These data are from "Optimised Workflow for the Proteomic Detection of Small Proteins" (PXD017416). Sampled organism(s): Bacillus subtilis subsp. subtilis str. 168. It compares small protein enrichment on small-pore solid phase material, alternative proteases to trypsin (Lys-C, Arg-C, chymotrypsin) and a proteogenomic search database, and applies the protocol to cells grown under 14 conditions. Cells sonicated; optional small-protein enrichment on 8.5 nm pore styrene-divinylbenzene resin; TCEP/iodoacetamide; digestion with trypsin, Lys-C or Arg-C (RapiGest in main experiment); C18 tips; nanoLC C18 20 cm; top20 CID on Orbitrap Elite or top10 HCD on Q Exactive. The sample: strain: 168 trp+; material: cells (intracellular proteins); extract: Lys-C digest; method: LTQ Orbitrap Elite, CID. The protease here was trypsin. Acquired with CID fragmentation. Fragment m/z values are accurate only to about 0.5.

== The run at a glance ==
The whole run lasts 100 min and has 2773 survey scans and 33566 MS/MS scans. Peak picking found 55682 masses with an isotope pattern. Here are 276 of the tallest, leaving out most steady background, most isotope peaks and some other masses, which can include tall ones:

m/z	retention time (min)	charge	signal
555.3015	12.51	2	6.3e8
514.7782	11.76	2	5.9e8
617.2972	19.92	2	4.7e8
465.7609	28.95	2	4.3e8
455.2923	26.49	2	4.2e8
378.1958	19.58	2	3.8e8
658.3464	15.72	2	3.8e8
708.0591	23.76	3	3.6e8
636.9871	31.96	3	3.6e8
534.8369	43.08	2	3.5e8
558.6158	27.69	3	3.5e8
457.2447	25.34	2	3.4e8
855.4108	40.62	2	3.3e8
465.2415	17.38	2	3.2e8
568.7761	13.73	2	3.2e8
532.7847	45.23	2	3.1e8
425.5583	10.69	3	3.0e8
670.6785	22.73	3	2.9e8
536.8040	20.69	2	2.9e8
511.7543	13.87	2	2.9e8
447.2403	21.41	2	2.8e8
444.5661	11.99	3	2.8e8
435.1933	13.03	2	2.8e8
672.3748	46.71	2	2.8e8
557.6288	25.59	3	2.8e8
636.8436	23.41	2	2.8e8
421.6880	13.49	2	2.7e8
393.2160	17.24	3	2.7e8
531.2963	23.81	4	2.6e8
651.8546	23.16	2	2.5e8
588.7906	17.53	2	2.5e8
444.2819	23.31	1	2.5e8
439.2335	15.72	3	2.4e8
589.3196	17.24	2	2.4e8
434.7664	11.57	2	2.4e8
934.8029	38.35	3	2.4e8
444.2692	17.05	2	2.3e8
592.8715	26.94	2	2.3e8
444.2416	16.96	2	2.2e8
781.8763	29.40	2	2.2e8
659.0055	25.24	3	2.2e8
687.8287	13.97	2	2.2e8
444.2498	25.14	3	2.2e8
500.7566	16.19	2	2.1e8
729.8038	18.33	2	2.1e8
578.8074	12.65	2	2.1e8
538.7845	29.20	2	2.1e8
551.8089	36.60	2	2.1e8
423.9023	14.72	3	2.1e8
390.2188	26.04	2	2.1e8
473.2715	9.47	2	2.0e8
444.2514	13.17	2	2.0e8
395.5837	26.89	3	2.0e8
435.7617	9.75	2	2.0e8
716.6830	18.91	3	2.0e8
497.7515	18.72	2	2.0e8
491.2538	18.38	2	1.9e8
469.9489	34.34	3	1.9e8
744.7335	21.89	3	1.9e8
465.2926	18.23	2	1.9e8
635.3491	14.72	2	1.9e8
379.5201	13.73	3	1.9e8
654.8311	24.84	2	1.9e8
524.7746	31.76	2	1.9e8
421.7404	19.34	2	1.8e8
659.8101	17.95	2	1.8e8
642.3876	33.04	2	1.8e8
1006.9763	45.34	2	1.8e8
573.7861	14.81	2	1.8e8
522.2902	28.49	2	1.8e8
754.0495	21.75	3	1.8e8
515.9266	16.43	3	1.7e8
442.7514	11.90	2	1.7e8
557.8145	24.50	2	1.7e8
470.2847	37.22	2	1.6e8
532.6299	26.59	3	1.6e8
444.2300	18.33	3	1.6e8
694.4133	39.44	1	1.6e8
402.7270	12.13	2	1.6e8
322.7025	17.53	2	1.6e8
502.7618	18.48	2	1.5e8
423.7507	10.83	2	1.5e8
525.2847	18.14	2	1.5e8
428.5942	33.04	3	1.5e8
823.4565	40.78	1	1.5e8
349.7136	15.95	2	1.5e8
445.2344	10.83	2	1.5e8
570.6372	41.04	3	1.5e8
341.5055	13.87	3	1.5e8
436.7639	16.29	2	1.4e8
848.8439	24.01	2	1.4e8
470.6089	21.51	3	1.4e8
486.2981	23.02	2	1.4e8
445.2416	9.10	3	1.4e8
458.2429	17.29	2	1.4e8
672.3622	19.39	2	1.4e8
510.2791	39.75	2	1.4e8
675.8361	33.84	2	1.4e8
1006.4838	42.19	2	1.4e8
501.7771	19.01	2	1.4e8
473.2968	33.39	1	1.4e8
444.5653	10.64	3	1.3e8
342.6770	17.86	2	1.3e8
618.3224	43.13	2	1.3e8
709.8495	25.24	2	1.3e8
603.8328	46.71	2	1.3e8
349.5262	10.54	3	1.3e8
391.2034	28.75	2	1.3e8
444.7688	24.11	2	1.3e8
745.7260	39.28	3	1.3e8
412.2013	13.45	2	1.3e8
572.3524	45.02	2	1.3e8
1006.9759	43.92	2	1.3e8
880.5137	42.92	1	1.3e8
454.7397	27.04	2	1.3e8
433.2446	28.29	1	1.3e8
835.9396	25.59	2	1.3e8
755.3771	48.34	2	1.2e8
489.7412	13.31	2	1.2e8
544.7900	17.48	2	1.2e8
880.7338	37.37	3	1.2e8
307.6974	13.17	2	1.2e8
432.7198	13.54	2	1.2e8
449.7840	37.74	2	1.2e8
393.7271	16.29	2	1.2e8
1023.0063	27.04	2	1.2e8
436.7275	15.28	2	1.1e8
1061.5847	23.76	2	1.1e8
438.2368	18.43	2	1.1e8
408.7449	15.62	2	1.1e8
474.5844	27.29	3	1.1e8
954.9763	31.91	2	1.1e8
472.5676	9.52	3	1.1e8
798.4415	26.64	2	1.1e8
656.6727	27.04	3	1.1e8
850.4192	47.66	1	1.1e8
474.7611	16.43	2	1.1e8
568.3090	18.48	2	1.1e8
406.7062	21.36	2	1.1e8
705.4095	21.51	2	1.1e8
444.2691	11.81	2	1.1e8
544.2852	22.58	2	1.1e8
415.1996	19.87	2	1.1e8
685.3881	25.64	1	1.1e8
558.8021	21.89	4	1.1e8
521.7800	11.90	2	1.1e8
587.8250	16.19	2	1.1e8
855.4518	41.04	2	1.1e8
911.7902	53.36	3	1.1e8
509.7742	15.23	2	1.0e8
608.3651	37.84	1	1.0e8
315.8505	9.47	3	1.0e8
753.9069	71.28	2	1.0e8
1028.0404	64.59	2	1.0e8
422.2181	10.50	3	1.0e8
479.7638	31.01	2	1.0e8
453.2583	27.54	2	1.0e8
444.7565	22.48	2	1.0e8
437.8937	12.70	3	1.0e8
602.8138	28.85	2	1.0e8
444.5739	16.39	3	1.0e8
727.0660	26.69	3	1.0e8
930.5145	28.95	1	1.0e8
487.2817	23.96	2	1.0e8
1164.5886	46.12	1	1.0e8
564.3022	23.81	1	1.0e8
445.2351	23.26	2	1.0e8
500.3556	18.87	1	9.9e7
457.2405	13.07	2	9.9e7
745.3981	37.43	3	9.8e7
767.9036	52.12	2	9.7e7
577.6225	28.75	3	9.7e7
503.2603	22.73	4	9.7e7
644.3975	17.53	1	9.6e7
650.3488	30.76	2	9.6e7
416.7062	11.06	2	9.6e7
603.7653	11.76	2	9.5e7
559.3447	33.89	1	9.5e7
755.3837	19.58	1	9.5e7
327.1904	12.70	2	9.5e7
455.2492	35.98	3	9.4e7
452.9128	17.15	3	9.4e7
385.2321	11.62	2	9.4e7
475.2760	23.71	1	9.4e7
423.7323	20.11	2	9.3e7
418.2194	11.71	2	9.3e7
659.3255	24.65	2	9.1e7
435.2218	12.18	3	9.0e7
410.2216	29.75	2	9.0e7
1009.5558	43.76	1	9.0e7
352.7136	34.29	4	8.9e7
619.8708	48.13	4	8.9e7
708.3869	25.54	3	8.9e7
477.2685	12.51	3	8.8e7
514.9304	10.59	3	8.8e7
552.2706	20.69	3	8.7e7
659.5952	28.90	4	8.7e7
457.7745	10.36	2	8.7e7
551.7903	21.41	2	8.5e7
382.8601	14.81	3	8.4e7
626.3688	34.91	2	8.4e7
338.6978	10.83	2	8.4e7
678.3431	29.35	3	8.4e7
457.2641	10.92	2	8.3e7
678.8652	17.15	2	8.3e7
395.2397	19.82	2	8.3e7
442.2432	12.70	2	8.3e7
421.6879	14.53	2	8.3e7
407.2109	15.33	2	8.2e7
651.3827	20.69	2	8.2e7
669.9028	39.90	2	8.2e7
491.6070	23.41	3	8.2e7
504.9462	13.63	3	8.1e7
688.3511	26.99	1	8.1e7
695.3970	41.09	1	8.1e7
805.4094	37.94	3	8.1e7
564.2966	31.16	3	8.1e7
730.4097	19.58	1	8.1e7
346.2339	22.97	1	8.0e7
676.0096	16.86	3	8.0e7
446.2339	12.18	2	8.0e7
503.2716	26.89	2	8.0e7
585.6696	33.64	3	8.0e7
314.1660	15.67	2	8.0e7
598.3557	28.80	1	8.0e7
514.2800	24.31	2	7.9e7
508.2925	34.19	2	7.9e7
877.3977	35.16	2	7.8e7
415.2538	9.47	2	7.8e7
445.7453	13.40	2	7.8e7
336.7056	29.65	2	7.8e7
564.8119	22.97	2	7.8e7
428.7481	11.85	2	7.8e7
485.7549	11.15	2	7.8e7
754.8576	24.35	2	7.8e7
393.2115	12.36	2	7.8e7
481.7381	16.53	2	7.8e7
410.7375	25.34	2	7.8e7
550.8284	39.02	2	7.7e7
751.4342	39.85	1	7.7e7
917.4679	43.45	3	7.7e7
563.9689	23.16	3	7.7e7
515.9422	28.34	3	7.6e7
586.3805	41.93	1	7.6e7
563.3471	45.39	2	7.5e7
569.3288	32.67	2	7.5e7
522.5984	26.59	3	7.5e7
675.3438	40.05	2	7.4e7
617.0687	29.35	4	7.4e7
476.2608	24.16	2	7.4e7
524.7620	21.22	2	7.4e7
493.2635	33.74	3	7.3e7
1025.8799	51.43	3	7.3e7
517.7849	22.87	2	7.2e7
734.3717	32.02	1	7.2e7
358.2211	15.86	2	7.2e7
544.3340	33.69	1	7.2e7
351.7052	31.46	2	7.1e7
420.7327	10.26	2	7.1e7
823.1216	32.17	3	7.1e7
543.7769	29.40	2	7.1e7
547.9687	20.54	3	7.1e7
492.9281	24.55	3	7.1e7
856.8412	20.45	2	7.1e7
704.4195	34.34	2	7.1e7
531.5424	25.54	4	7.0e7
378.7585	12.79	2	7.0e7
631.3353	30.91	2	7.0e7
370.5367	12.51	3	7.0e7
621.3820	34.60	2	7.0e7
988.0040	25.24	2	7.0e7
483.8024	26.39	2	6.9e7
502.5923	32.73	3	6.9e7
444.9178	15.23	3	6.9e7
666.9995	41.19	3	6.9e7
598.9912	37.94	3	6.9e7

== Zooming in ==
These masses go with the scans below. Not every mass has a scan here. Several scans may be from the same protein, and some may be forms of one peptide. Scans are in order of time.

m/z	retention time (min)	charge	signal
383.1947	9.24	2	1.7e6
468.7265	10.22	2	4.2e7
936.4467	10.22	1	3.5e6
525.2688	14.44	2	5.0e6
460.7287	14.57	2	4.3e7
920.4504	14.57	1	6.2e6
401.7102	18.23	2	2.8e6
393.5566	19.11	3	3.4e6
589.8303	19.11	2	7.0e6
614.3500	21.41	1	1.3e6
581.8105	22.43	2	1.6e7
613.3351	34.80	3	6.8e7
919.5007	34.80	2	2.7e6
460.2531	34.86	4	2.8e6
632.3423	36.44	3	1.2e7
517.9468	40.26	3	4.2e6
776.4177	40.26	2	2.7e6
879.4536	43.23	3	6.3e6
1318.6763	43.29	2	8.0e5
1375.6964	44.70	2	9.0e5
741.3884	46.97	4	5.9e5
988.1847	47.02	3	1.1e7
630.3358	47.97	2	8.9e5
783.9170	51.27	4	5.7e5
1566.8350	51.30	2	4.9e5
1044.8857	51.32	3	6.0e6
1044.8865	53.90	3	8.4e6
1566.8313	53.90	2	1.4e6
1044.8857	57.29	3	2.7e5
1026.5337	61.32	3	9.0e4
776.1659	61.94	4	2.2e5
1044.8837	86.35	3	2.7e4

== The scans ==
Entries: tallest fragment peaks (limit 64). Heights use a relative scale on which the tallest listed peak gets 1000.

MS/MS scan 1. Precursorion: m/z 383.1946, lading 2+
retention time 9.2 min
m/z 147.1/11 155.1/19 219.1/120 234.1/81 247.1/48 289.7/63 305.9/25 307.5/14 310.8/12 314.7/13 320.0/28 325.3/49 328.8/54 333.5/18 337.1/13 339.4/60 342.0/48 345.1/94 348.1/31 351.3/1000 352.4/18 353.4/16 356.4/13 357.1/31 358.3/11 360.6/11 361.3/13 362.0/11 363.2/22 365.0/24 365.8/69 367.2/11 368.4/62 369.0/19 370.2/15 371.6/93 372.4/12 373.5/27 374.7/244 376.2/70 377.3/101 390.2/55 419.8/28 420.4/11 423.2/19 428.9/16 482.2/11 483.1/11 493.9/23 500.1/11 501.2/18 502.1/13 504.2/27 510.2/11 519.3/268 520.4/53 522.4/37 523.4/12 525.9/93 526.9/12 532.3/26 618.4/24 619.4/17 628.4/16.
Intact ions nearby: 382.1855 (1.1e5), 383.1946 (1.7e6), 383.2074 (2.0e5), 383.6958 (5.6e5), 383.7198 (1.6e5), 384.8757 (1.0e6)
Leading candidate: M(+15.99)VEGVSK
ID confidence: secure, 99%
Protein: Large ribosomal subunit protein uL6 (rplF, P46898)
Peak assignments:
a2: 219.1
y2: 234.1
b2: 247.1
a3: 348.1
b3: 376.2
y4: 390.2
y5: 519.3
y5 isotope: 520.4
b5: 532.3
y6: 618.4

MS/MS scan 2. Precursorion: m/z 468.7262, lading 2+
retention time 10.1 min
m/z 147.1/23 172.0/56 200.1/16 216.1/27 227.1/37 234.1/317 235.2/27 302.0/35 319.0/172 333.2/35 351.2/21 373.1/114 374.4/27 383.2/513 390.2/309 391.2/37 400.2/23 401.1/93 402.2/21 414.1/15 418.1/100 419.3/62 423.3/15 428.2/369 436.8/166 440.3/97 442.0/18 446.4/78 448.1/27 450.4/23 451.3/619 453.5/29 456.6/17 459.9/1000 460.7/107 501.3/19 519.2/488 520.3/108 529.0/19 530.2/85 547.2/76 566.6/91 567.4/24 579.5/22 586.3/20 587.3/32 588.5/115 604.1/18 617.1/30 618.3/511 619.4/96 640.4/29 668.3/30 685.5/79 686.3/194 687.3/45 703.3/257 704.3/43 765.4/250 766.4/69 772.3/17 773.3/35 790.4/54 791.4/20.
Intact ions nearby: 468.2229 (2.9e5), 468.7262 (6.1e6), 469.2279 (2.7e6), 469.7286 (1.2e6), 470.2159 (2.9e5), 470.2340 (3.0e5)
Compared with scan 1, this peptide measures about 171.06 Da heavier. Recurring here: scan 1's y2, y4, y5 and y6. Shifted by that mass: scan 1's b2 to 418.1 (b4 here), b3 to 547.2 (b5 here), b5 to 703.3 (b7 here).
Leading candidate: GNM(+15.99)VEGVSK
ID confidence: secure, 99%
Protein: Large ribosomal subunit protein uL6 (rplF, P46898)
Peak assignments:
y1: 147.1
b2: 172.0
y2-H2O: 216.1
y2: 234.1
b3-NH3: 302.0
b3: 319.0
y3: 333.2
y4-NH3: 373.1
y7++: 383.2
y4: 390.2
y4 isotope: 391.2
b4-H2O: 400.2
b4-NH3: 401.1
b4-NH3 isotope: 402.2
b4: 418.1
y8++: 440.3
precursor-H2O++: 459.9
y5: 519.2
y5 isotope: 520.3
b5-NH3: 530.2
b5: 547.2
b6-NH3: 587.3
y6: 618.3
y6 isotope: 619.4
b7-NH3: 686.3
b7-NH3 isotope: 687.3
b7: 703.3
b7 isotope: 704.3
y7: 765.4
y7 isotope: 766.4
b8-H2O: 772.3
b8-NH3: 773.3
b8: 790.4
b8 isotope: 791.4

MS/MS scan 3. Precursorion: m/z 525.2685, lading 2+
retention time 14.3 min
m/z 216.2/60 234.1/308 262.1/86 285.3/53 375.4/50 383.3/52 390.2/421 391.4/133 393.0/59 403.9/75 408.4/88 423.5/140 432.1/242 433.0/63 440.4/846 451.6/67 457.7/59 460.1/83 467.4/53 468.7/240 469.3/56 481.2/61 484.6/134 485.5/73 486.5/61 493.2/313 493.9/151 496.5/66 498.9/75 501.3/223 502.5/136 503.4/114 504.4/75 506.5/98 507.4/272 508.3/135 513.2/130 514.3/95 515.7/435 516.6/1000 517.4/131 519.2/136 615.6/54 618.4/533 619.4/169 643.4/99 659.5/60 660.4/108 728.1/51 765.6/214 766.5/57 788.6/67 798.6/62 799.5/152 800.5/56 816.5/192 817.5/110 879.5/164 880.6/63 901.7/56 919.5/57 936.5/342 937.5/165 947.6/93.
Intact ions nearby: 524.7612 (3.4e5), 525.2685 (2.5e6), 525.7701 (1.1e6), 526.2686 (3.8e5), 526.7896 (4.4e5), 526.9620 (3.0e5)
Against scan 2, the neutral mass is about 113.08 Da heavier. The peaks in common include scan 2's y2, y4, y5, y6, y7++ and y8++. Shifted by that mass: scan 2's b2 to 285.3 (b3 here), b3 to 432.1 (b4 here), b5 to 660.4 (b6 here), b7 to 816.5 (b8 here).
Leading candidate: LGNM(+15.99)VEGVSK
ID confidence: secure, 99%
Protein: Large ribosomal subunit protein uL6 (rplF, P46898)
Peak assignments:
y2-H2O: 216.2
y2: 234.1
b3: 285.3
y7++: 383.3
y4: 390.2
y4 isotope: 391.4
b4: 432.1
b4 isotope: 433.0
y8++: 440.4
y9++: 468.7
y5-H2O: 501.3
b5-H2O: 513.2
precursor-H2O++: 516.6
y5: 519.2
y6: 618.4
y6 isotope: 619.4
b6: 660.4
b8-H2O: 798.6
b8-NH3: 799.5
b8-NH3 isotope: 800.5
b8: 816.5
b8 isotope: 817.5
y8: 879.5
y8 isotope: 880.6
y9-NH3: 919.5
y9: 936.5
y9 isotope: 937.5

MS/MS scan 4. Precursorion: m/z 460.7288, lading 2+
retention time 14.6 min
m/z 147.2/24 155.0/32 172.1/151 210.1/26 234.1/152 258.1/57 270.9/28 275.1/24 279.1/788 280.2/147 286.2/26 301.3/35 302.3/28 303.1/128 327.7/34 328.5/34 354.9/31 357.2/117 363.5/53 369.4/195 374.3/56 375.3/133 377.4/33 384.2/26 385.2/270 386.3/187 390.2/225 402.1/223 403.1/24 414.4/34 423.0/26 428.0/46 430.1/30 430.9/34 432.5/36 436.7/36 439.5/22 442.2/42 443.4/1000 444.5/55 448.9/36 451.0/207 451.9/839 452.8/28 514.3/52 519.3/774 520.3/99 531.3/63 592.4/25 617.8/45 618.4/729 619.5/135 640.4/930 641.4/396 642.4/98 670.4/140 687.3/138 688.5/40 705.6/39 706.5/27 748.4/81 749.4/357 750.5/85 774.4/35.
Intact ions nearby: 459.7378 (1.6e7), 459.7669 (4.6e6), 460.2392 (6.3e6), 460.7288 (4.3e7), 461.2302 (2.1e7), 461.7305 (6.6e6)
Against scan 2, the neutral mass is about 15.99 Da lighter. Recurring here: scan 2's b2, y1, y2, y4, y5 and y6. Moved by the same mass: that scan's b3 to 303.1, b4 to 402.1, b5 to 531.3, b7 to 687.3, b8 to 774.4.
Leading candidate: GNMVEGVSK
ID confidence: secure, 99%
Protein: Large ribosomal subunit protein uL6 (rplF, P46898)
Peak assignments:
y1: 147.2
b2-NH3: 155.0
b2: 172.1
y2: 234.1
a3: 275.1
b3-NH3: 286.2
b3: 303.1
y7++: 375.3
b4-H2O: 384.2
b4-NH3: 385.2
y4: 390.2
b4: 402.1
b4 isotope: 403.1
precursor-H2O++: 451.9
y5: 519.3
y5 isotope: 520.3
b5: 531.3
y6: 618.4
y6 isotope: 619.5
b7: 687.3
b7 isotope: 688.5
y7: 749.4
y7 isotope: 750.5
b8: 774.4

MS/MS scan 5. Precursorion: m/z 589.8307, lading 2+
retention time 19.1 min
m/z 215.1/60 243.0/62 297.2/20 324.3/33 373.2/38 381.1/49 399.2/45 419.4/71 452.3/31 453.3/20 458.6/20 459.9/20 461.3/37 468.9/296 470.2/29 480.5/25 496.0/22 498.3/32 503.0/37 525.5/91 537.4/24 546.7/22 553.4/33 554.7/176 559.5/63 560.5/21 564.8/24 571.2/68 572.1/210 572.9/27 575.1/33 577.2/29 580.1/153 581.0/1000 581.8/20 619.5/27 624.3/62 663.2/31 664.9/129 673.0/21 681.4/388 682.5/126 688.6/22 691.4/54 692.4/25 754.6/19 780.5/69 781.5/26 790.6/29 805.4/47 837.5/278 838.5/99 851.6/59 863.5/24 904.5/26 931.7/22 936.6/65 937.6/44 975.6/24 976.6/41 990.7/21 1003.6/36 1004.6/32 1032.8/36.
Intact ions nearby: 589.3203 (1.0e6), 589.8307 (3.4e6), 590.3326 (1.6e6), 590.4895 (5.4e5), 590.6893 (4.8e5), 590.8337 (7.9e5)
Leading candidate: ELVGVGYRASK
ID confidence: secure, 99%
Protein: Large ribosomal subunit protein uL6 (rplF, P46898)
Peak assignments:
a2: 215.1
b2: 243.0
b3-H2O: 324.3
b4-H2O: 381.1
b4: 399.2
y4: 461.3
y9++: 468.9
b5: 498.3
y10++: 525.5
b6-H2O: 537.4
precursor-H2O++: 581.0
y5: 624.3
y6: 681.4
y6 isotope: 682.5
y7: 780.5
y7 isotope: 781.5
y8: 837.5
y8 isotope: 838.5
y9: 936.6
y9 isotope: 937.6

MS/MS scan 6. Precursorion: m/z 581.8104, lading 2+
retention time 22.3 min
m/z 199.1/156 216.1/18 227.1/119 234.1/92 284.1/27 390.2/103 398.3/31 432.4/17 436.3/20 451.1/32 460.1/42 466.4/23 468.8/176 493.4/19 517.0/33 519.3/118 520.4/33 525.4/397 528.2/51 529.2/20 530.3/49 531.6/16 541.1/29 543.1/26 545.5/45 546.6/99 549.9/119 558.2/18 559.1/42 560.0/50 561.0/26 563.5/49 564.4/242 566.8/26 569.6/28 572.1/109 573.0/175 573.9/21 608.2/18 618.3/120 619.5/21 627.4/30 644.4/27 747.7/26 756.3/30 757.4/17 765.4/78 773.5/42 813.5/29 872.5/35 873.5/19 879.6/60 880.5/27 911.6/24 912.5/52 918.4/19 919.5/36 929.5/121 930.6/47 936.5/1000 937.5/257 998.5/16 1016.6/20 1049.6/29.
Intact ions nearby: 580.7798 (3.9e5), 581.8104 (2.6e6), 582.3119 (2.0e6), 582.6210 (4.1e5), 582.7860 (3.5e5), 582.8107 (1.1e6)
Relative to scan 3, this peptide measures about 113.08 Da heavier. Shared peaks include that scan's y2, y4, y5, y6, y8, y9 and y9++. Moved by the same mass: scan 3's b3 to 398.3 (b4 here), b6 to 773.5 (b7 here), b8 to 929.5 (b9 here).
Leading candidate: LLGNM(+15.99)VEGVSK
ID confidence: secure, 99%
Protein: Large ribosomal subunit protein uL6 (rplF, P46898)
Peak assignments:
a2: 199.1
b2: 227.1
y2: 234.1
b3: 284.1
y4: 390.2
b4: 398.3
y9++: 468.8
y5: 519.3
y5 isotope: 520.4
y10++: 525.4
b5-NH3: 528.2
b5-NH3 isotope: 529.2
precursor-H2O++: 573.0
y6: 618.3
y6 isotope: 619.5
b6: 644.4
b7-NH3: 756.3
b7-NH3 isotope: 757.4
y7: 765.4
b7: 773.5
y8: 879.6
y8 isotope: 880.5
b9-H2O: 911.6
b9-NH3: 912.5
b9: 929.5
b9 isotope: 930.6
y9: 936.5
y9 isotope: 937.5
b10-H2O: 998.5
b10: 1016.6
y10: 1049.6

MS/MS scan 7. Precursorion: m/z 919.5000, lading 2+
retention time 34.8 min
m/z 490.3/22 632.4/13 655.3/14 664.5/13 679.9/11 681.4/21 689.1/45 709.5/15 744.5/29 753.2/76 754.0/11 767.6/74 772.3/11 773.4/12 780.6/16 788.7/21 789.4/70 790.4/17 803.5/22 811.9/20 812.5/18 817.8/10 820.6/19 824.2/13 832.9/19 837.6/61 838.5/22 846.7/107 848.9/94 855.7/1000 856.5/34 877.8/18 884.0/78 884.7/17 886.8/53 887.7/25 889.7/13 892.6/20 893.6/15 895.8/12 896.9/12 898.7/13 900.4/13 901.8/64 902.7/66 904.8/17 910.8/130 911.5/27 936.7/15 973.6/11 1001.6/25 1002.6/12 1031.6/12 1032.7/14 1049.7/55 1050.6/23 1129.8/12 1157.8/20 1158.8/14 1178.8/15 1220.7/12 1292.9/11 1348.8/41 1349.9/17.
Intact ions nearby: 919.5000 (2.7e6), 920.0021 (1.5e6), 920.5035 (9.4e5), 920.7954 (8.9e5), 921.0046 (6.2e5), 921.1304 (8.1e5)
Relative to scan 5, this peptide measures about 659.34 Da heavier. Recurring here: scan 5's y6 and y8. Moved by the same mass: scan 5's b2 to 902.7 (b8 here).
Leading candidate: GFERGLELVGVGYRASK
ID confidence: secure, 99%
Protein: Large ribosomal subunit protein uL6 (rplF, P46898)
Peak assignments:
b4: 490.3
y6: 681.4
y14++: 753.2
b7: 789.4
b7 isotope: 790.4
y8: 837.6
y8 isotope: 838.5
b16++: 846.7
b8: 902.7
precursor-H2O++: 910.8
b9: 1001.6
b9 isotope: 1002.6
y10: 1049.7
y10 isotope: 1050.6
y13: 1348.8
y13 isotope: 1349.9

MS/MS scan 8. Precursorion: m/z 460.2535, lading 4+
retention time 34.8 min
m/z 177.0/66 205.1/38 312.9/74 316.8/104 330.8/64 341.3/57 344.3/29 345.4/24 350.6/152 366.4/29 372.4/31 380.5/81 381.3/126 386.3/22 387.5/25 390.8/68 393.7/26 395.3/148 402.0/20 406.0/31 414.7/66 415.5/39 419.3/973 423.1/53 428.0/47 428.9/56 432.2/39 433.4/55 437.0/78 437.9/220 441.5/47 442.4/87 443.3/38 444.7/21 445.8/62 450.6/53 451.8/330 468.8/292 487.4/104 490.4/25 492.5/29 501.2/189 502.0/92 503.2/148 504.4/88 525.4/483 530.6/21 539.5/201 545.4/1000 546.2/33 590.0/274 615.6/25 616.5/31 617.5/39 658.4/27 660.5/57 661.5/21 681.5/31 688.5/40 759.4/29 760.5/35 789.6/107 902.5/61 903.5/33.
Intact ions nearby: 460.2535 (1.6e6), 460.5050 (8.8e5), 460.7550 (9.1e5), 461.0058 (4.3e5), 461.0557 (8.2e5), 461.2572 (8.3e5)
The same neutral mass as scan 7, in a different charge state and at about the same time. Recurring here: scan 7's b4, b7, b8 and y6.
Leading candidate: GFERGLELVGVGYRASK
ID confidence: secure, 99%
Protein: Large ribosomal subunit protein uL6 (rplF, P46898)
Peak assignments:
b2: 205.1
y10+++: 350.6
b7++: 395.3
y8++: 419.3
b8++: 451.8
y9++: 468.8
b4: 490.4
b9++: 501.2
y10++: 525.4
y15+++: 545.4
y11++: 590.0
y6: 681.5
b7: 789.6
b8: 902.5
b8 isotope: 903.5

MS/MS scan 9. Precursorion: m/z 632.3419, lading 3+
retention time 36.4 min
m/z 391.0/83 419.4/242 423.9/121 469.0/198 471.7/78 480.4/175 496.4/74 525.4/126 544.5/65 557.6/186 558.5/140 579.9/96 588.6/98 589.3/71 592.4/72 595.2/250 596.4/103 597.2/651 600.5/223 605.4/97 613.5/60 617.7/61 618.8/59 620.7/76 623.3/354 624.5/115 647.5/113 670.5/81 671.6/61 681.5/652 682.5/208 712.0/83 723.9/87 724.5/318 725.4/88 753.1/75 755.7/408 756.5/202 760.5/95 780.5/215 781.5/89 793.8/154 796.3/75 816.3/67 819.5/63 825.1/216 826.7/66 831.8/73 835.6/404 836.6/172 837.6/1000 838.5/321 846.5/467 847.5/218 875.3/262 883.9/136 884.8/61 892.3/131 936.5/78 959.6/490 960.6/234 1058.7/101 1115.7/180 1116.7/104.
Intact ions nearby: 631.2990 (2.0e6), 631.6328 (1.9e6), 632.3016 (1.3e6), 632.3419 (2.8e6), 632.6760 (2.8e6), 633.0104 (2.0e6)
Leading candidate: GFERGLE(+57.02)LVGVGYRASK
ID confidence: outside chance, 35%
Could also be: (+57.02)-GFERGLELVGVGYRASK, outside chance, 30%; GFE(+57.02)RGLELVGVGYRASK, outside chance, 10%; other, outside chance, 25%
Protein: Large ribosomal subunit protein uL6 (rplF, P46898), if the peptide is right
Peak assignments (top candidate):
y7++: 391.0
y8++: 419.4
b7++: 423.9
y9++: 469.0
b8++: 480.4
y10++: 525.4
y5: 624.5
y6: 681.5
y6 isotope: 682.5
y7: 780.5
b14++: 796.3
b15++: 831.8
y8: 837.6
y8 isotope: 838.5
b7: 846.5
b7 isotope: 847.5
b16++: 875.3
y9: 936.5
b8: 959.6
b8 isotope: 960.6
b9: 1058.7
b10: 1115.7
b10 isotope: 1116.7

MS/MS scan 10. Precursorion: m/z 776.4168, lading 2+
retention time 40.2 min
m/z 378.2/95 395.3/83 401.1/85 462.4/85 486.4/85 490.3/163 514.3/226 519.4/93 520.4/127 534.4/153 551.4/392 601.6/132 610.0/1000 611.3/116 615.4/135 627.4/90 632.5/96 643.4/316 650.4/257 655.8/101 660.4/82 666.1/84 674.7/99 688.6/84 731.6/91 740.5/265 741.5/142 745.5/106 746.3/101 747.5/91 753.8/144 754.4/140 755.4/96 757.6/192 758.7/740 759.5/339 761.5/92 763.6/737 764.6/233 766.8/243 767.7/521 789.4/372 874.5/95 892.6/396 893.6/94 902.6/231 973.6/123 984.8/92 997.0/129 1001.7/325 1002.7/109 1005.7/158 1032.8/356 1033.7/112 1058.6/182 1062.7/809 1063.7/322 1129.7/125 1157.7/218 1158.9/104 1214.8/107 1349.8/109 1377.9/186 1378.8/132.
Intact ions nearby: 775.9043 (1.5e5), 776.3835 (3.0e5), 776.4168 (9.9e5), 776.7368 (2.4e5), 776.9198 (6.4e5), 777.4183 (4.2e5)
Relative to scan 8, the neutral mass is about 286.17 Da lighter. The peaks in common include that scan's b4, b7 and b8. Moved by the same mass: that scan's y6 to 395.3 (y3 here).
Leading candidate: GFERGLELVGVGYR
ID confidence: secure, 99%
Protein: Large ribosomal subunit protein uL6 (rplF, P46898)
Peak assignments:
y3: 395.3
a4: 462.4
b4: 490.3
a5: 519.4
y5-NH3: 534.4
y5: 551.4
y11++: 610.0
a6 or y6-H2O: 632.5
b6-NH3: 643.4
y6: 650.4
b6: 660.4
y12++: 674.7
a7: 761.5
y7: 763.6
y7 isotope: 764.6
precursor-H2O++: 767.7
b7: 789.4
y8-H2O or a8: 874.5
y8: 892.6
y8 isotope: 893.6
b8: 902.6
b9: 1001.7
b9 isotope: 1002.7
y9: 1005.7
b10: 1058.6
y10: 1062.7
y10 isotope: 1063.7
a11: 1129.7
b11: 1157.7
b11 isotope: 1158.9
b12: 1214.8
b13: 1377.9
b13 isotope: 1378.8

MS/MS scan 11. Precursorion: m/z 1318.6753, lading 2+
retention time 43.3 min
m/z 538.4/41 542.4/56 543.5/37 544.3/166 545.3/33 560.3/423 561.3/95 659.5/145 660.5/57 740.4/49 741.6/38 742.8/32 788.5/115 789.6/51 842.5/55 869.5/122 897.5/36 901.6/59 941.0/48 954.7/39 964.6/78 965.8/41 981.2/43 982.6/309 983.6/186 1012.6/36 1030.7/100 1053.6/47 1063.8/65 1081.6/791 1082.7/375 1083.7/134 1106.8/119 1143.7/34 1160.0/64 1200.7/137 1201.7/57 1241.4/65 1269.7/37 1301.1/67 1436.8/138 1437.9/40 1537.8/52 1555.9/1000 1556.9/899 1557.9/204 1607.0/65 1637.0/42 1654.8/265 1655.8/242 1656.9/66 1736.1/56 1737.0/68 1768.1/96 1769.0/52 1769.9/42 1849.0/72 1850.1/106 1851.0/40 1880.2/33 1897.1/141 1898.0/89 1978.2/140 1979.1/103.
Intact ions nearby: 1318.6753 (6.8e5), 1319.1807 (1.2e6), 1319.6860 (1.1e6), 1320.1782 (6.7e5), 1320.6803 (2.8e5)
Leading candidate: VGYSHPVEIVPEEGIEIEVPSQTK
ID confidence: secure, 99%
Protein: Large ribosomal subunit protein uL6 (rplF, P46898)
Peak assignments:
y5-H2O: 542.4
b5: 544.3
b5 isotope: 545.3
y5: 560.3
y5 isotope: 561.3
y6: 659.5
y6 isotope: 660.5
b7: 740.4
y7: 788.5
y7 isotope: 789.6
b8: 869.5
y8: 901.6
a9: 954.7
b9-H2O: 964.6
b9-H2O isotope: 965.8
b9: 982.6
b9 isotope: 983.6
y9-H2O: 1012.6
y9: 1030.7
a10: 1053.6
b10-H2O: 1063.8
b10: 1081.6
b10 isotope: 1082.7
y20-H2O++: 1106.8
y10: 1143.7
y11: 1200.7
y11 isotope: 1201.7
b13: 1436.8
b13 isotope: 1437.9
y14-H2O: 1537.8
y14: 1555.9
y14 isotope: 1556.9
b15: 1607.0
y15-H2O: 1637.0
y15: 1654.8
y15 isotope: 1655.8
b16: 1736.1
b16 isotope: 1737.0
y16: 1768.1
y16 isotope: 1769.0
b17: 1849.0
y17-NH3: 1880.2
y17: 1897.1
y17 isotope: 1898.0
b18 or y18-H2O: 1978.2

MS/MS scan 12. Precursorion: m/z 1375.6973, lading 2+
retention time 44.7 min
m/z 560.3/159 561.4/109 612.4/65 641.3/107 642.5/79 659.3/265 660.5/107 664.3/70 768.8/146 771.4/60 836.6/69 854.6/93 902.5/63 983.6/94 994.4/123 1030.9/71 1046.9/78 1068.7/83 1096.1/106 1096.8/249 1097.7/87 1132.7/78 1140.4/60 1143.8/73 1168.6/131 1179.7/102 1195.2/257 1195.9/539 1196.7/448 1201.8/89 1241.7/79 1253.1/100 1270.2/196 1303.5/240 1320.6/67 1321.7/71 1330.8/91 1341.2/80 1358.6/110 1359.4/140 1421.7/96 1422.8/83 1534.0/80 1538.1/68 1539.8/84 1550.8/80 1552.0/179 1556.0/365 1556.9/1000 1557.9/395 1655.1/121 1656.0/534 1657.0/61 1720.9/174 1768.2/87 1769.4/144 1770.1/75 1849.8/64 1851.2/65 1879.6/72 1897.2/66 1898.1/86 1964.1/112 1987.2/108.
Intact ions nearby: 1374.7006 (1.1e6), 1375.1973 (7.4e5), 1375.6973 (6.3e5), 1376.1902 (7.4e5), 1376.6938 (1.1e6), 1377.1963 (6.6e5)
Compared with scan 11, the neutral mass is about 114.04 Da heavier. The peaks in common include that scan's y5, y6, y9, y10, y14, y15, y16 and y17. Shifted by that mass: that scan's b7 to 854.6 (b8 here), b8 to 983.6 (b9 here), b9 to 1096.8 (b10 here), b10 to 1195.9 (b11 here), b13 to 1550.8 (b14 here).
Leading candidate: NVGYSHPVEIVPEEGIEIEVPSQTK
ID confidence: probable, 90%
Protein: Large ribosomal subunit protein uL6 (rplF, P46898)
Peak assignments:
y5: 560.3
b6-NH3: 641.3
y6: 659.3
y6 isotope: 660.5
y7-NH3: 771.4
b8-H2O: 836.6
b8: 854.6
b9: 983.6
y9: 1030.9
a10: 1068.7
b20++: 1096.1
b10: 1096.8
b10 isotope: 1097.7
y10: 1143.8
b11: 1195.9
b11 isotope: 1196.7
b13: 1421.7
b13 isotope: 1422.8
b14-NH3: 1534.0
y14-H2O: 1538.1
b14: 1550.8
y14: 1556.0
y15: 1655.1
b16: 1720.9
y16: 1768.2
b17: 1849.8
y17: 1897.2
y17 isotope: 1898.1

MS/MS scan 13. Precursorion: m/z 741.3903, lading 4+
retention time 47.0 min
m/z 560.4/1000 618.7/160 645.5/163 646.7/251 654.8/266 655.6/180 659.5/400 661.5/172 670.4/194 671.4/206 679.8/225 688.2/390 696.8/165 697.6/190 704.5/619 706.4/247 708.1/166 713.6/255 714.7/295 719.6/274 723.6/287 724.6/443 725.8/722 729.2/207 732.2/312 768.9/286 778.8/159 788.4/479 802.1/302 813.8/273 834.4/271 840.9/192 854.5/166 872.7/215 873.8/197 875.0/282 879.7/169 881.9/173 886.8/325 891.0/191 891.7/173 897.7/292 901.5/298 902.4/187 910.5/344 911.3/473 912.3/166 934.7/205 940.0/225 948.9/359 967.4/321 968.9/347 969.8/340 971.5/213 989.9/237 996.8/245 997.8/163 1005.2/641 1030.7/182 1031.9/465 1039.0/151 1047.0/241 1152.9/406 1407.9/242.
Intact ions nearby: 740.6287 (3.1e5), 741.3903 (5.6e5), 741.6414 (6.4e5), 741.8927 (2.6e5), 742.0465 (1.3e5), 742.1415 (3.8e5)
Against scan 12, this peptide measures about 212.15 Da heavier. The peaks in common include that scan's y5 and y6. Moved by the same mass: that scan's b11 to 1407.9 (b13 here).
Leading candidate: VLNVGYSHPVEIVPEEGIEIEVPSQTK
ID confidence: secure, 99%
Protein: Large ribosomal subunit protein uL6 (rplF, P46898)
Peak assignments:
y5: 560.4
b12++: 654.8
y6: 659.5
b13++: 704.5
y14++: 778.8
y7: 788.4
y24+++: 879.7
b16++: 881.9
y8: 901.5
y8 isotope: 902.4
b17++: 910.5
y17++: 948.9
b9 or b18++: 967.4
b19++: 1031.9
y19++: 1047.0
b21++: 1152.9
b13: 1407.9

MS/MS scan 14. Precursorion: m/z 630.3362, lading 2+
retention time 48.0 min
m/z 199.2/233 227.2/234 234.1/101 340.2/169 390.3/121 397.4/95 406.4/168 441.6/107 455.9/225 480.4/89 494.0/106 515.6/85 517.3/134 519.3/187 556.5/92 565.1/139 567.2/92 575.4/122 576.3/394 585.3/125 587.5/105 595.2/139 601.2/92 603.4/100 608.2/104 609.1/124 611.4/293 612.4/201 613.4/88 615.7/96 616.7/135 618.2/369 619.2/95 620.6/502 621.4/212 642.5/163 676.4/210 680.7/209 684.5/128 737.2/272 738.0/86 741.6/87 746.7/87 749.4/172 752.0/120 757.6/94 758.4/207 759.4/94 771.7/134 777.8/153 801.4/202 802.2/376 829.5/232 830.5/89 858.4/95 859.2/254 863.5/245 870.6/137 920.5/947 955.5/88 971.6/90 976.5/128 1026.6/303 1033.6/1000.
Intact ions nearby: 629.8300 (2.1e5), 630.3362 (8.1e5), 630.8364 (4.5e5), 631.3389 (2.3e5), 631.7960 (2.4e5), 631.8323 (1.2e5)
Compared with scan 4, the neutral mass is about 339.21 Da heavier. Recurring here: scan 4's y2, y4, y5, y6 and y7. Moved by the same mass: scan 4's b3 to 642.5 (b6 here), b4 to 741.6 (b7 here), b5 to 870.6 (b8 here), b7 to 1026.6 (b10 here).
Leading candidate: (+26.02)-SLLGNMVEGVSK
ID confidence: favoured, 70%
Could also be: other, outside chance, 30%
Protein: Large ribosomal subunit protein uL6 (rplF, P46898), if the peptide is right
Peak assignments:
a2: 199.2
b2: 227.2
y2: 234.1
b3: 340.2
y4: 390.3
b4: 397.4
y10++: 517.3
y5: 519.3
y6: 618.2
y6 isotope: 619.2
b6: 642.5
b7: 741.6
y7: 749.4
y8: 863.5
b8: 870.6
y9: 920.5
b10: 1026.6
y10: 1033.6

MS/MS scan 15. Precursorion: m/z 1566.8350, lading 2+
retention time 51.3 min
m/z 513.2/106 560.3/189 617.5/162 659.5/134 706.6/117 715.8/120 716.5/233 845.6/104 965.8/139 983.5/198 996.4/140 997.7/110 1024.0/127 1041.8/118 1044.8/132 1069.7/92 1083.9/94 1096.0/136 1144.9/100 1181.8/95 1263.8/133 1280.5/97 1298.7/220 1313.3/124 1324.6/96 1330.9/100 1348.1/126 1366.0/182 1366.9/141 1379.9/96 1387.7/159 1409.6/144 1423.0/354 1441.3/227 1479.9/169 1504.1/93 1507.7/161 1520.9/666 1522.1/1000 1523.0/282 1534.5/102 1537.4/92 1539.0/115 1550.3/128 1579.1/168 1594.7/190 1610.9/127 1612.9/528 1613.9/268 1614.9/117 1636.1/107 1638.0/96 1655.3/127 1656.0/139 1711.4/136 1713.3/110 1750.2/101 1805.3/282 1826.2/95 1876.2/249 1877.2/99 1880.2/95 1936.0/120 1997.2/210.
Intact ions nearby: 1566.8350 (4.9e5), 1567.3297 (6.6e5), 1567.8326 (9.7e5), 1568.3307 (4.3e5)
Leading candidate: LVLNVGYSHPVEIVPEEGIEIE(+57.02)VPSQTK
ID confidence: outside chance, 30%
Could also be: LVLNVGYSHPVEIVPEEGIE(+57.02)IEVPSQTK, outside chance, 5%; other, favoured, 65%
Protein: Large ribosomal subunit protein uL6 (rplF, P46898), if the peptide is right
Peak assignments (top candidate):
y5: 560.3
y6: 659.5
y7: 845.6
b9: 983.5
y9-H2O: 1069.7
b14: 1520.9
y14: 1612.9
y14 isotope: 1613.9
b17: 1876.2
b17 isotope: 1877.2

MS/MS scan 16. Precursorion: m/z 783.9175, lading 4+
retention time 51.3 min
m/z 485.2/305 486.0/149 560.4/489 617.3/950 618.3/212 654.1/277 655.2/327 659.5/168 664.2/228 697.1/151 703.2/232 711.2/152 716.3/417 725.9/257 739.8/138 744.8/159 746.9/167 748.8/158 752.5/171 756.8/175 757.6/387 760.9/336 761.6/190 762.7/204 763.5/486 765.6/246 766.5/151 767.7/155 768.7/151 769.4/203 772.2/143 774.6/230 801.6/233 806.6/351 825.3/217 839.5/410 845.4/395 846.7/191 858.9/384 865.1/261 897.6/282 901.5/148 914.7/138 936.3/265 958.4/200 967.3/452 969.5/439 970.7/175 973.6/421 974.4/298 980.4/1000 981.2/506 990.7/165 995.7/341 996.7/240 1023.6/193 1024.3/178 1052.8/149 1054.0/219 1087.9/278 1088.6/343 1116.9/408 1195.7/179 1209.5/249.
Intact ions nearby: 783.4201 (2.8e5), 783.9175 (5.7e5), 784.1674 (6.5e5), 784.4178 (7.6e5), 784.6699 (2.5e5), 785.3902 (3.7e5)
Leading candidate: LVLNVGYSHPVEIVPEEGIEIE(+57.02)VPSQTK
ID confidence: outside chance, 20%
Could also be: LVLNVGYSHPVEIVPEEGIE(+57.02)IEVPSQTK, outside chance, 5%; other, favoured, 75%
Protein: Large ribosomal subunit protein uL6 (rplF, P46898), if the peptide is right
Peak assignments (top candidate):
y5: 560.4
b12++: 655.2
y6: 659.5
b14++: 760.9
y7: 845.4
b8 or y22+++: 846.7
y8: 958.4
b18++: 967.3
b19++: 1023.6

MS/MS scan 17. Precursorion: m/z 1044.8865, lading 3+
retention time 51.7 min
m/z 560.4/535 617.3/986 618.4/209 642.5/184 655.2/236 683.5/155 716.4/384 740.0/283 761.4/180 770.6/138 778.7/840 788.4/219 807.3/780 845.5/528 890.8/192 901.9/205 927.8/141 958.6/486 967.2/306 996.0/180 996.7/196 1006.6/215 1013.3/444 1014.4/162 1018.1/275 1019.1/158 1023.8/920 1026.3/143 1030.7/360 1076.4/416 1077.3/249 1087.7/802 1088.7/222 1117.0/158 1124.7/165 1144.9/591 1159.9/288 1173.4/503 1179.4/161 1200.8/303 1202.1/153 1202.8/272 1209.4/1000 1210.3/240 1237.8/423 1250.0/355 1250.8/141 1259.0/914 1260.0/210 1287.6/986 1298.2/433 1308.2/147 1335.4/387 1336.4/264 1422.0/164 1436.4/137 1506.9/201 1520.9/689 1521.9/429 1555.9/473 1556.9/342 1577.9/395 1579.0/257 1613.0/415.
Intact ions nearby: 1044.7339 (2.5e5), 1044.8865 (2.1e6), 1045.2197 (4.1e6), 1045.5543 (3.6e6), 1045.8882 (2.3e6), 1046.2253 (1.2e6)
Leading candidate: (+57.02)-LVLNVGYSHPVEIVPEEGIEIEVPSQTK
ID confidence: outside chance, 10%
Could also be: LVLNVGYSH(+57.02)PVEIVPEEGIEIEVPSQTK, outside chance, 10%; LVLNVGYSHPVE(+57.02)IVPEEGIEIEVPSQTK, outside chance, 10%; other, favoured, 70%
Protein: Large ribosomal subunit protein uL6 (rplF, P46898), if the peptide is right
Peak assignments (top candidate):
y5: 560.4
y6-NH3: 642.5
b12++: 683.5
b13++: 740.0
y7-H2O: 770.6
y14++: 778.7
y7: 788.4
b17++: 967.2
b18++: 996.0
y9: 1030.7
b20++: 1117.0
b21++: 1173.4
y11: 1200.8
b22++: 1237.8
b23++: 1287.6
y14: 1555.9
y14 isotope: 1556.9
b14: 1577.9
b14 isotope: 1579.0

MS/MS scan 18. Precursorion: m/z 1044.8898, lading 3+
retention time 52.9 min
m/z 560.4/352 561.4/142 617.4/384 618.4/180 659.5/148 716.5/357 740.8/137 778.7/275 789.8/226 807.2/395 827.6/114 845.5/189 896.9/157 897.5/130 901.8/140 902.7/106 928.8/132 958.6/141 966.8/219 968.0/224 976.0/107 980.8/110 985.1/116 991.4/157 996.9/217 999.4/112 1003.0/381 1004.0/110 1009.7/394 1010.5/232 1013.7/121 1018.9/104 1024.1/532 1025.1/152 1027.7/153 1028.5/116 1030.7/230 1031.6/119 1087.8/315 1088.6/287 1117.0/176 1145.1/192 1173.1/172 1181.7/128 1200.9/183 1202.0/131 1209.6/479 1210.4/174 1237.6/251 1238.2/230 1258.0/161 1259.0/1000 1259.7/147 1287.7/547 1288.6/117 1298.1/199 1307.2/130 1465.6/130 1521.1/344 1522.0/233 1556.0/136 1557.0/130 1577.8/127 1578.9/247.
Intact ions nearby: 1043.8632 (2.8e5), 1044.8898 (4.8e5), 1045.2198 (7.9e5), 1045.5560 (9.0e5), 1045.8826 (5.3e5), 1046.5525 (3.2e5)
Leading candidate: no reliable match

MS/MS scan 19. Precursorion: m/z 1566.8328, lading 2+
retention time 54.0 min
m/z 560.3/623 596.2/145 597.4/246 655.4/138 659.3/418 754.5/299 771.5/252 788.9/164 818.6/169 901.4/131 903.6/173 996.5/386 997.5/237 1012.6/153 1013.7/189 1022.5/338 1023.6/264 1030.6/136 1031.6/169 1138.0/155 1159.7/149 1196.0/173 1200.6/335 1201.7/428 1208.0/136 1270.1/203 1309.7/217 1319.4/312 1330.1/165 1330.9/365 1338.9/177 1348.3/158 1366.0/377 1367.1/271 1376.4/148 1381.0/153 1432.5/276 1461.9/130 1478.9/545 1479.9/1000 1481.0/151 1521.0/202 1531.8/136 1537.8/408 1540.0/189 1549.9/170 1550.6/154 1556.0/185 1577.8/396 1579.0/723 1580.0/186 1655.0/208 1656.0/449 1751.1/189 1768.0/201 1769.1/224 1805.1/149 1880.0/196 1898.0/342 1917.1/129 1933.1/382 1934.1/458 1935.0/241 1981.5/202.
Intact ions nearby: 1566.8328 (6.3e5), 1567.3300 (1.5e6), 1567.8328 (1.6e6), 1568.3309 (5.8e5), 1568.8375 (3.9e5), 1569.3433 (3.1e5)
Compared with scan 13, the neutral mass is about 170.12 Da heavier. The peaks in common include scan 13's y5, y6 and y8. Moved by the same mass: that scan's b13 to 1577.8 (b14 here).
Leading candidate: (+57.02)-LVLNVGYSHPVEIVPEEGIEIEVPSQTK
ID confidence: favoured, 65%
Could also be: other, outside chance, 35%
Protein: Large ribosomal subunit protein uL6 (rplF, P46898), if the peptide is right
Peak assignments:
y5: 560.3
b5: 596.2
y6: 659.3
y7-NH3: 771.5
y8: 901.4
b8: 903.6
a9 or y9-H2O: 1012.6
b9-H2O: 1022.5
y9: 1030.6
y11: 1200.6
y26++: 1432.5
b13-NH3: 1461.9
b13: 1478.9
a14: 1549.9
y14: 1556.0
b14: 1577.8
y15: 1655.0
y16: 1768.0
y16 isotope: 1769.1
y17-NH3: 1880.0
b17: 1933.1
b17 isotope: 1934.1

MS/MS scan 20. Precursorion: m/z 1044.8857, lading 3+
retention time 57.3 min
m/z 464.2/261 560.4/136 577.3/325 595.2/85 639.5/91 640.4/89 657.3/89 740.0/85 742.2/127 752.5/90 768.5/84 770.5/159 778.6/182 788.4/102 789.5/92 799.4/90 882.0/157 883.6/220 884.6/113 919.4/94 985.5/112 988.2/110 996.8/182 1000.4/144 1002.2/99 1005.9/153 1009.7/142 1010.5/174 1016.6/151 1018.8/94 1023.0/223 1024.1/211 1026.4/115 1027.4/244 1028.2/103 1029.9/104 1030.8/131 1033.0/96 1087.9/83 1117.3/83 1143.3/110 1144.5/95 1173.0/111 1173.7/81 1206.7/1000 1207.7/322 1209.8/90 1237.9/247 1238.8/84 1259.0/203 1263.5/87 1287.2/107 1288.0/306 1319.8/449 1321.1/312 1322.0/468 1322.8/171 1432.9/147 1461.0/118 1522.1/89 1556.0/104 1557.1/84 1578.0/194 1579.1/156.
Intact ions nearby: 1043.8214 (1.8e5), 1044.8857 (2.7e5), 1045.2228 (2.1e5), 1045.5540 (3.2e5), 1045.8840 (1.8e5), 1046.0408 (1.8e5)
Leading candidate: LVLNVGYSH(+57.02)PVEIVPEEGIEIEVPSQTK
ID confidence: outside chance, 15%
Could also be: (+57.02)-LVLNVGYSHPVEIVPEEGIEIEVPSQTK, outside chance, 15%; LVLNVGYSHPVE(+57.02)IVPEEGIEIEVPSQTK, outside chance, 5%; other, favoured, 65%
Protein: Large ribosomal subunit protein uL6 (rplF, P46898), if the peptide is right
Peak assignments (top candidate):
y5: 560.4
b13++: 740.0
y14++: 778.6
y7: 788.4
b21++: 1173.0
b22++: 1237.9
b23++: 1287.2
y26++: 1461.0
y14: 1556.0
y14 isotope: 1557.1
b14: 1578.0
b14 isotope: 1579.1

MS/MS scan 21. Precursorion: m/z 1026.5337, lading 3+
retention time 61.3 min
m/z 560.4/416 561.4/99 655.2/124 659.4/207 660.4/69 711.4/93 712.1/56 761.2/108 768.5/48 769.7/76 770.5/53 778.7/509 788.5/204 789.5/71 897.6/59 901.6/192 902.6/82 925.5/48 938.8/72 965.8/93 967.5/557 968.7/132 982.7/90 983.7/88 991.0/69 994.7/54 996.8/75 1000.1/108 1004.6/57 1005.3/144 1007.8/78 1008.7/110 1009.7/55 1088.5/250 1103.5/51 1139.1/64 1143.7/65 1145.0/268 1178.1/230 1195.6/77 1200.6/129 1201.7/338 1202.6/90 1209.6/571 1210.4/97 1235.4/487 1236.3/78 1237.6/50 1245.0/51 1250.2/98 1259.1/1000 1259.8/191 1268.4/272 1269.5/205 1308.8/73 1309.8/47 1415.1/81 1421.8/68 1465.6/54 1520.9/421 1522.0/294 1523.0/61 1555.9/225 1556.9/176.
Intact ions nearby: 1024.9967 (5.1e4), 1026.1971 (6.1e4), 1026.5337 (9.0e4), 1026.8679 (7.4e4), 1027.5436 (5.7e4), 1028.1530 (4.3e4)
Leading candidate: LVLN(+0.98)VGYSHPVEIVPEEGIEIEVPSQTK isolated at M+1
ID confidence: probable, 90%
Protein: Large ribosomal subunit protein uL6 (rplF, P46898)
Peak assignments:
y5: 560.4
y5 isotope: 561.4
y6: 659.4
y6 isotope: 660.4
b13++: 712.1
y14++: 778.7
y7: 788.5
y7 isotope: 789.5
y8: 901.6
y8 isotope: 902.6
b18++: 967.5
b20++: 1088.5
y10: 1143.7
b21++: 1145.0
y11: 1200.6
b22++: 1209.6
b23-H2O++: 1250.2
b23++: 1259.1
b26++: 1415.1
y14: 1555.9
y14 isotope: 1556.9

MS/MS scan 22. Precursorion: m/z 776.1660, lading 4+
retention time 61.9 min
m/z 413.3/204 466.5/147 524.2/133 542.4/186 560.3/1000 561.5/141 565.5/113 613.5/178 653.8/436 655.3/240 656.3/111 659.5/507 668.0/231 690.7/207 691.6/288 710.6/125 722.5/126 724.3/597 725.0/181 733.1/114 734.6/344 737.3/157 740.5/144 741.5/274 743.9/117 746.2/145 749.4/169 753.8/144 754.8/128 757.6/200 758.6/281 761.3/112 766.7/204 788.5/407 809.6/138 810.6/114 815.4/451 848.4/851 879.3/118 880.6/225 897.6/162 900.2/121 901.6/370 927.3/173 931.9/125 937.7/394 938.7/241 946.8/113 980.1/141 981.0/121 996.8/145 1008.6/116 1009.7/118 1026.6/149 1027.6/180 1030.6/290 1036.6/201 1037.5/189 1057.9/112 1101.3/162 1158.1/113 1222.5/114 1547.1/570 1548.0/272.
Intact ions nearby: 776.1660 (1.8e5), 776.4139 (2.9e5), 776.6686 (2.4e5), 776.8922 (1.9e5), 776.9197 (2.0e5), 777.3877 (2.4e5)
Leading candidate: (+26.02)-LVLNVGYSHPVEIVPEEGIEIEVPSQTK
ID confidence: outside chance, 30%
Could also be: other, favoured, 70%
Protein: Large ribosomal subunit protein uL6 (rplF, P46898), if the peptide is right
Peak assignments:
b4: 466.5
y5-H2O: 542.4
y5: 560.3
y5 isotope: 561.5
b5: 565.5
y6: 659.5
b12++: 668.0
b13++: 724.3
y7: 788.5
y8: 901.6
b18++: 980.1
b9: 1009.7
b19-H2O++: 1027.6
y9: 1030.6
b19++: 1036.6
b20++: 1101.3
b22++: 1222.5
b14: 1547.1
b14 isotope: 1548.0

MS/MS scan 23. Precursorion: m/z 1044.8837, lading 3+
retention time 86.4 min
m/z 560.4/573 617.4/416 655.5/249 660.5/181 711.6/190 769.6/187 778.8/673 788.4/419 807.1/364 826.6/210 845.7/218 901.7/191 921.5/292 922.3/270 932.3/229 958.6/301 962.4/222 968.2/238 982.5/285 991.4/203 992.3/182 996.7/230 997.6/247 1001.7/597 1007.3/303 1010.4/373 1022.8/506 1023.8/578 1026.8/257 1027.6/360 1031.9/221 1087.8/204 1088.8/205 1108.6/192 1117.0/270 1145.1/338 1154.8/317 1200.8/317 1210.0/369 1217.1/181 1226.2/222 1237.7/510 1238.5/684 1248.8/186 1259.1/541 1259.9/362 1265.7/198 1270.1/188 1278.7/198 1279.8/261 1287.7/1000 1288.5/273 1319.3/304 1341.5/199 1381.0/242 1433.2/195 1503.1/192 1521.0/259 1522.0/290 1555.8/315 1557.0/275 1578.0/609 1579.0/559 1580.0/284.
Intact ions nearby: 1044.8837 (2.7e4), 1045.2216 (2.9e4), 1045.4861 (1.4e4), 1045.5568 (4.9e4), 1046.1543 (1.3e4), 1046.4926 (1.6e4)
Leading candidate: no peptide assigned

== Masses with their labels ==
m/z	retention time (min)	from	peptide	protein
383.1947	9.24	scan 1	M(+15.99)VEGVSK	rplF
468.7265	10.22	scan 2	GNM(+15.99)VEGVSK	rplF
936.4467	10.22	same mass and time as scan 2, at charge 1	GNM(+15.99)VEGVSK	rplF
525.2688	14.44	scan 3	LGNM(+15.99)VEGVSK	rplF
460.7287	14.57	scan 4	GNMVEGVSK	rplF
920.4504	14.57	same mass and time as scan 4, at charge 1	GNMVEGVSK	rplF
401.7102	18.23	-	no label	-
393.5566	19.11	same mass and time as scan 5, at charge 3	ELVGVGYRASK	rplF
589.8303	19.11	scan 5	ELVGVGYRASK	rplF
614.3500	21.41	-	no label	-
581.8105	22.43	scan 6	LLGNM(+15.99)VEGVSK	rplF
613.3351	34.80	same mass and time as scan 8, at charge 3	GFERGLELVGVGYRASK	rplF
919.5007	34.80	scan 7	GFERGLELVGVGYRASK	rplF
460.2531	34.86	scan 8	GFERGLELVGVGYRASK	rplF
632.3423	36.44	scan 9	GFERGLE(+57.02)LVGVGYRASK (only a guess)	rplF, if the peptide is right
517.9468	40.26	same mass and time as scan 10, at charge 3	GFERGLELVGVGYR	rplF
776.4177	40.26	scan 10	GFERGLELVGVGYR	rplF
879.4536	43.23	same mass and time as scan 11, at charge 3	VGYSHPVEIVPEEGIEIEVPSQTK	rplF
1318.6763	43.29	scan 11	VGYSHPVEIVPEEGIEIEVPSQTK	rplF
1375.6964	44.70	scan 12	NVGYSHPVEIVPEEGIEIEVPSQTK	rplF
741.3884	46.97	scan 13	VLNVGYSHPVEIVPEEGIEIEVPSQTK	rplF
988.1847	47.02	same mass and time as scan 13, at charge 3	VLNVGYSHPVEIVPEEGIEIEVPSQTK	rplF
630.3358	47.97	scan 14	(+26.02)-SLLGNMVEGVSK (uncertain)	rplF, if the peptide is right
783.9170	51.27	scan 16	LVLNVGYSHPVEIVPEEGIEIE(+57.02)VPSQTK (only a guess)	rplF, if the peptide is right
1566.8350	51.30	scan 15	LVLNVGYSHPVEIVPEEGIEIE(+57.02)VPSQTK (only a guess)	rplF, if the peptide is right
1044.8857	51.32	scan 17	(+57.02)-LVLNVGYSHPVEIVPEEGIEIEVPSQTK (only a guess)	rplF, if the peptide is right
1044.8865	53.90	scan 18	no label	-
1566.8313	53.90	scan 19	(+57.02)-LVLNVGYSHPVEIVPEEGIEIEVPSQTK (uncertain)	rplF, if the peptide is right
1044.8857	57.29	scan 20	LVLNVGYSH(+57.02)PVEIVPEEGIEIEVPSQTK (only a guess)	rplF, if the peptide is right
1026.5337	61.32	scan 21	LVLN(+0.98)VGYSHPVEIVPEEGIEIEVPSQTK isolated at M+1	rplF
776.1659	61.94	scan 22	(+26.02)-LVLNVGYSHPVEIVPEEGIEIEVPSQTK (only a guess)	rplF, if the peptide is right
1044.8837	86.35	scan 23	no label	-

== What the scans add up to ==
- Scans 1, 2, 3, 4, 5, 6, 7, 8, 10, 11, 12, 13 and 21: 11 peptides of Large ribosomal subunit protein uL6 (rplF, P46898). These scans cover residues 72-99 and 104-131 of its 179 residues. Scans 9, 14, 15, 16, 17, 19, 20 and 22 may belong here too.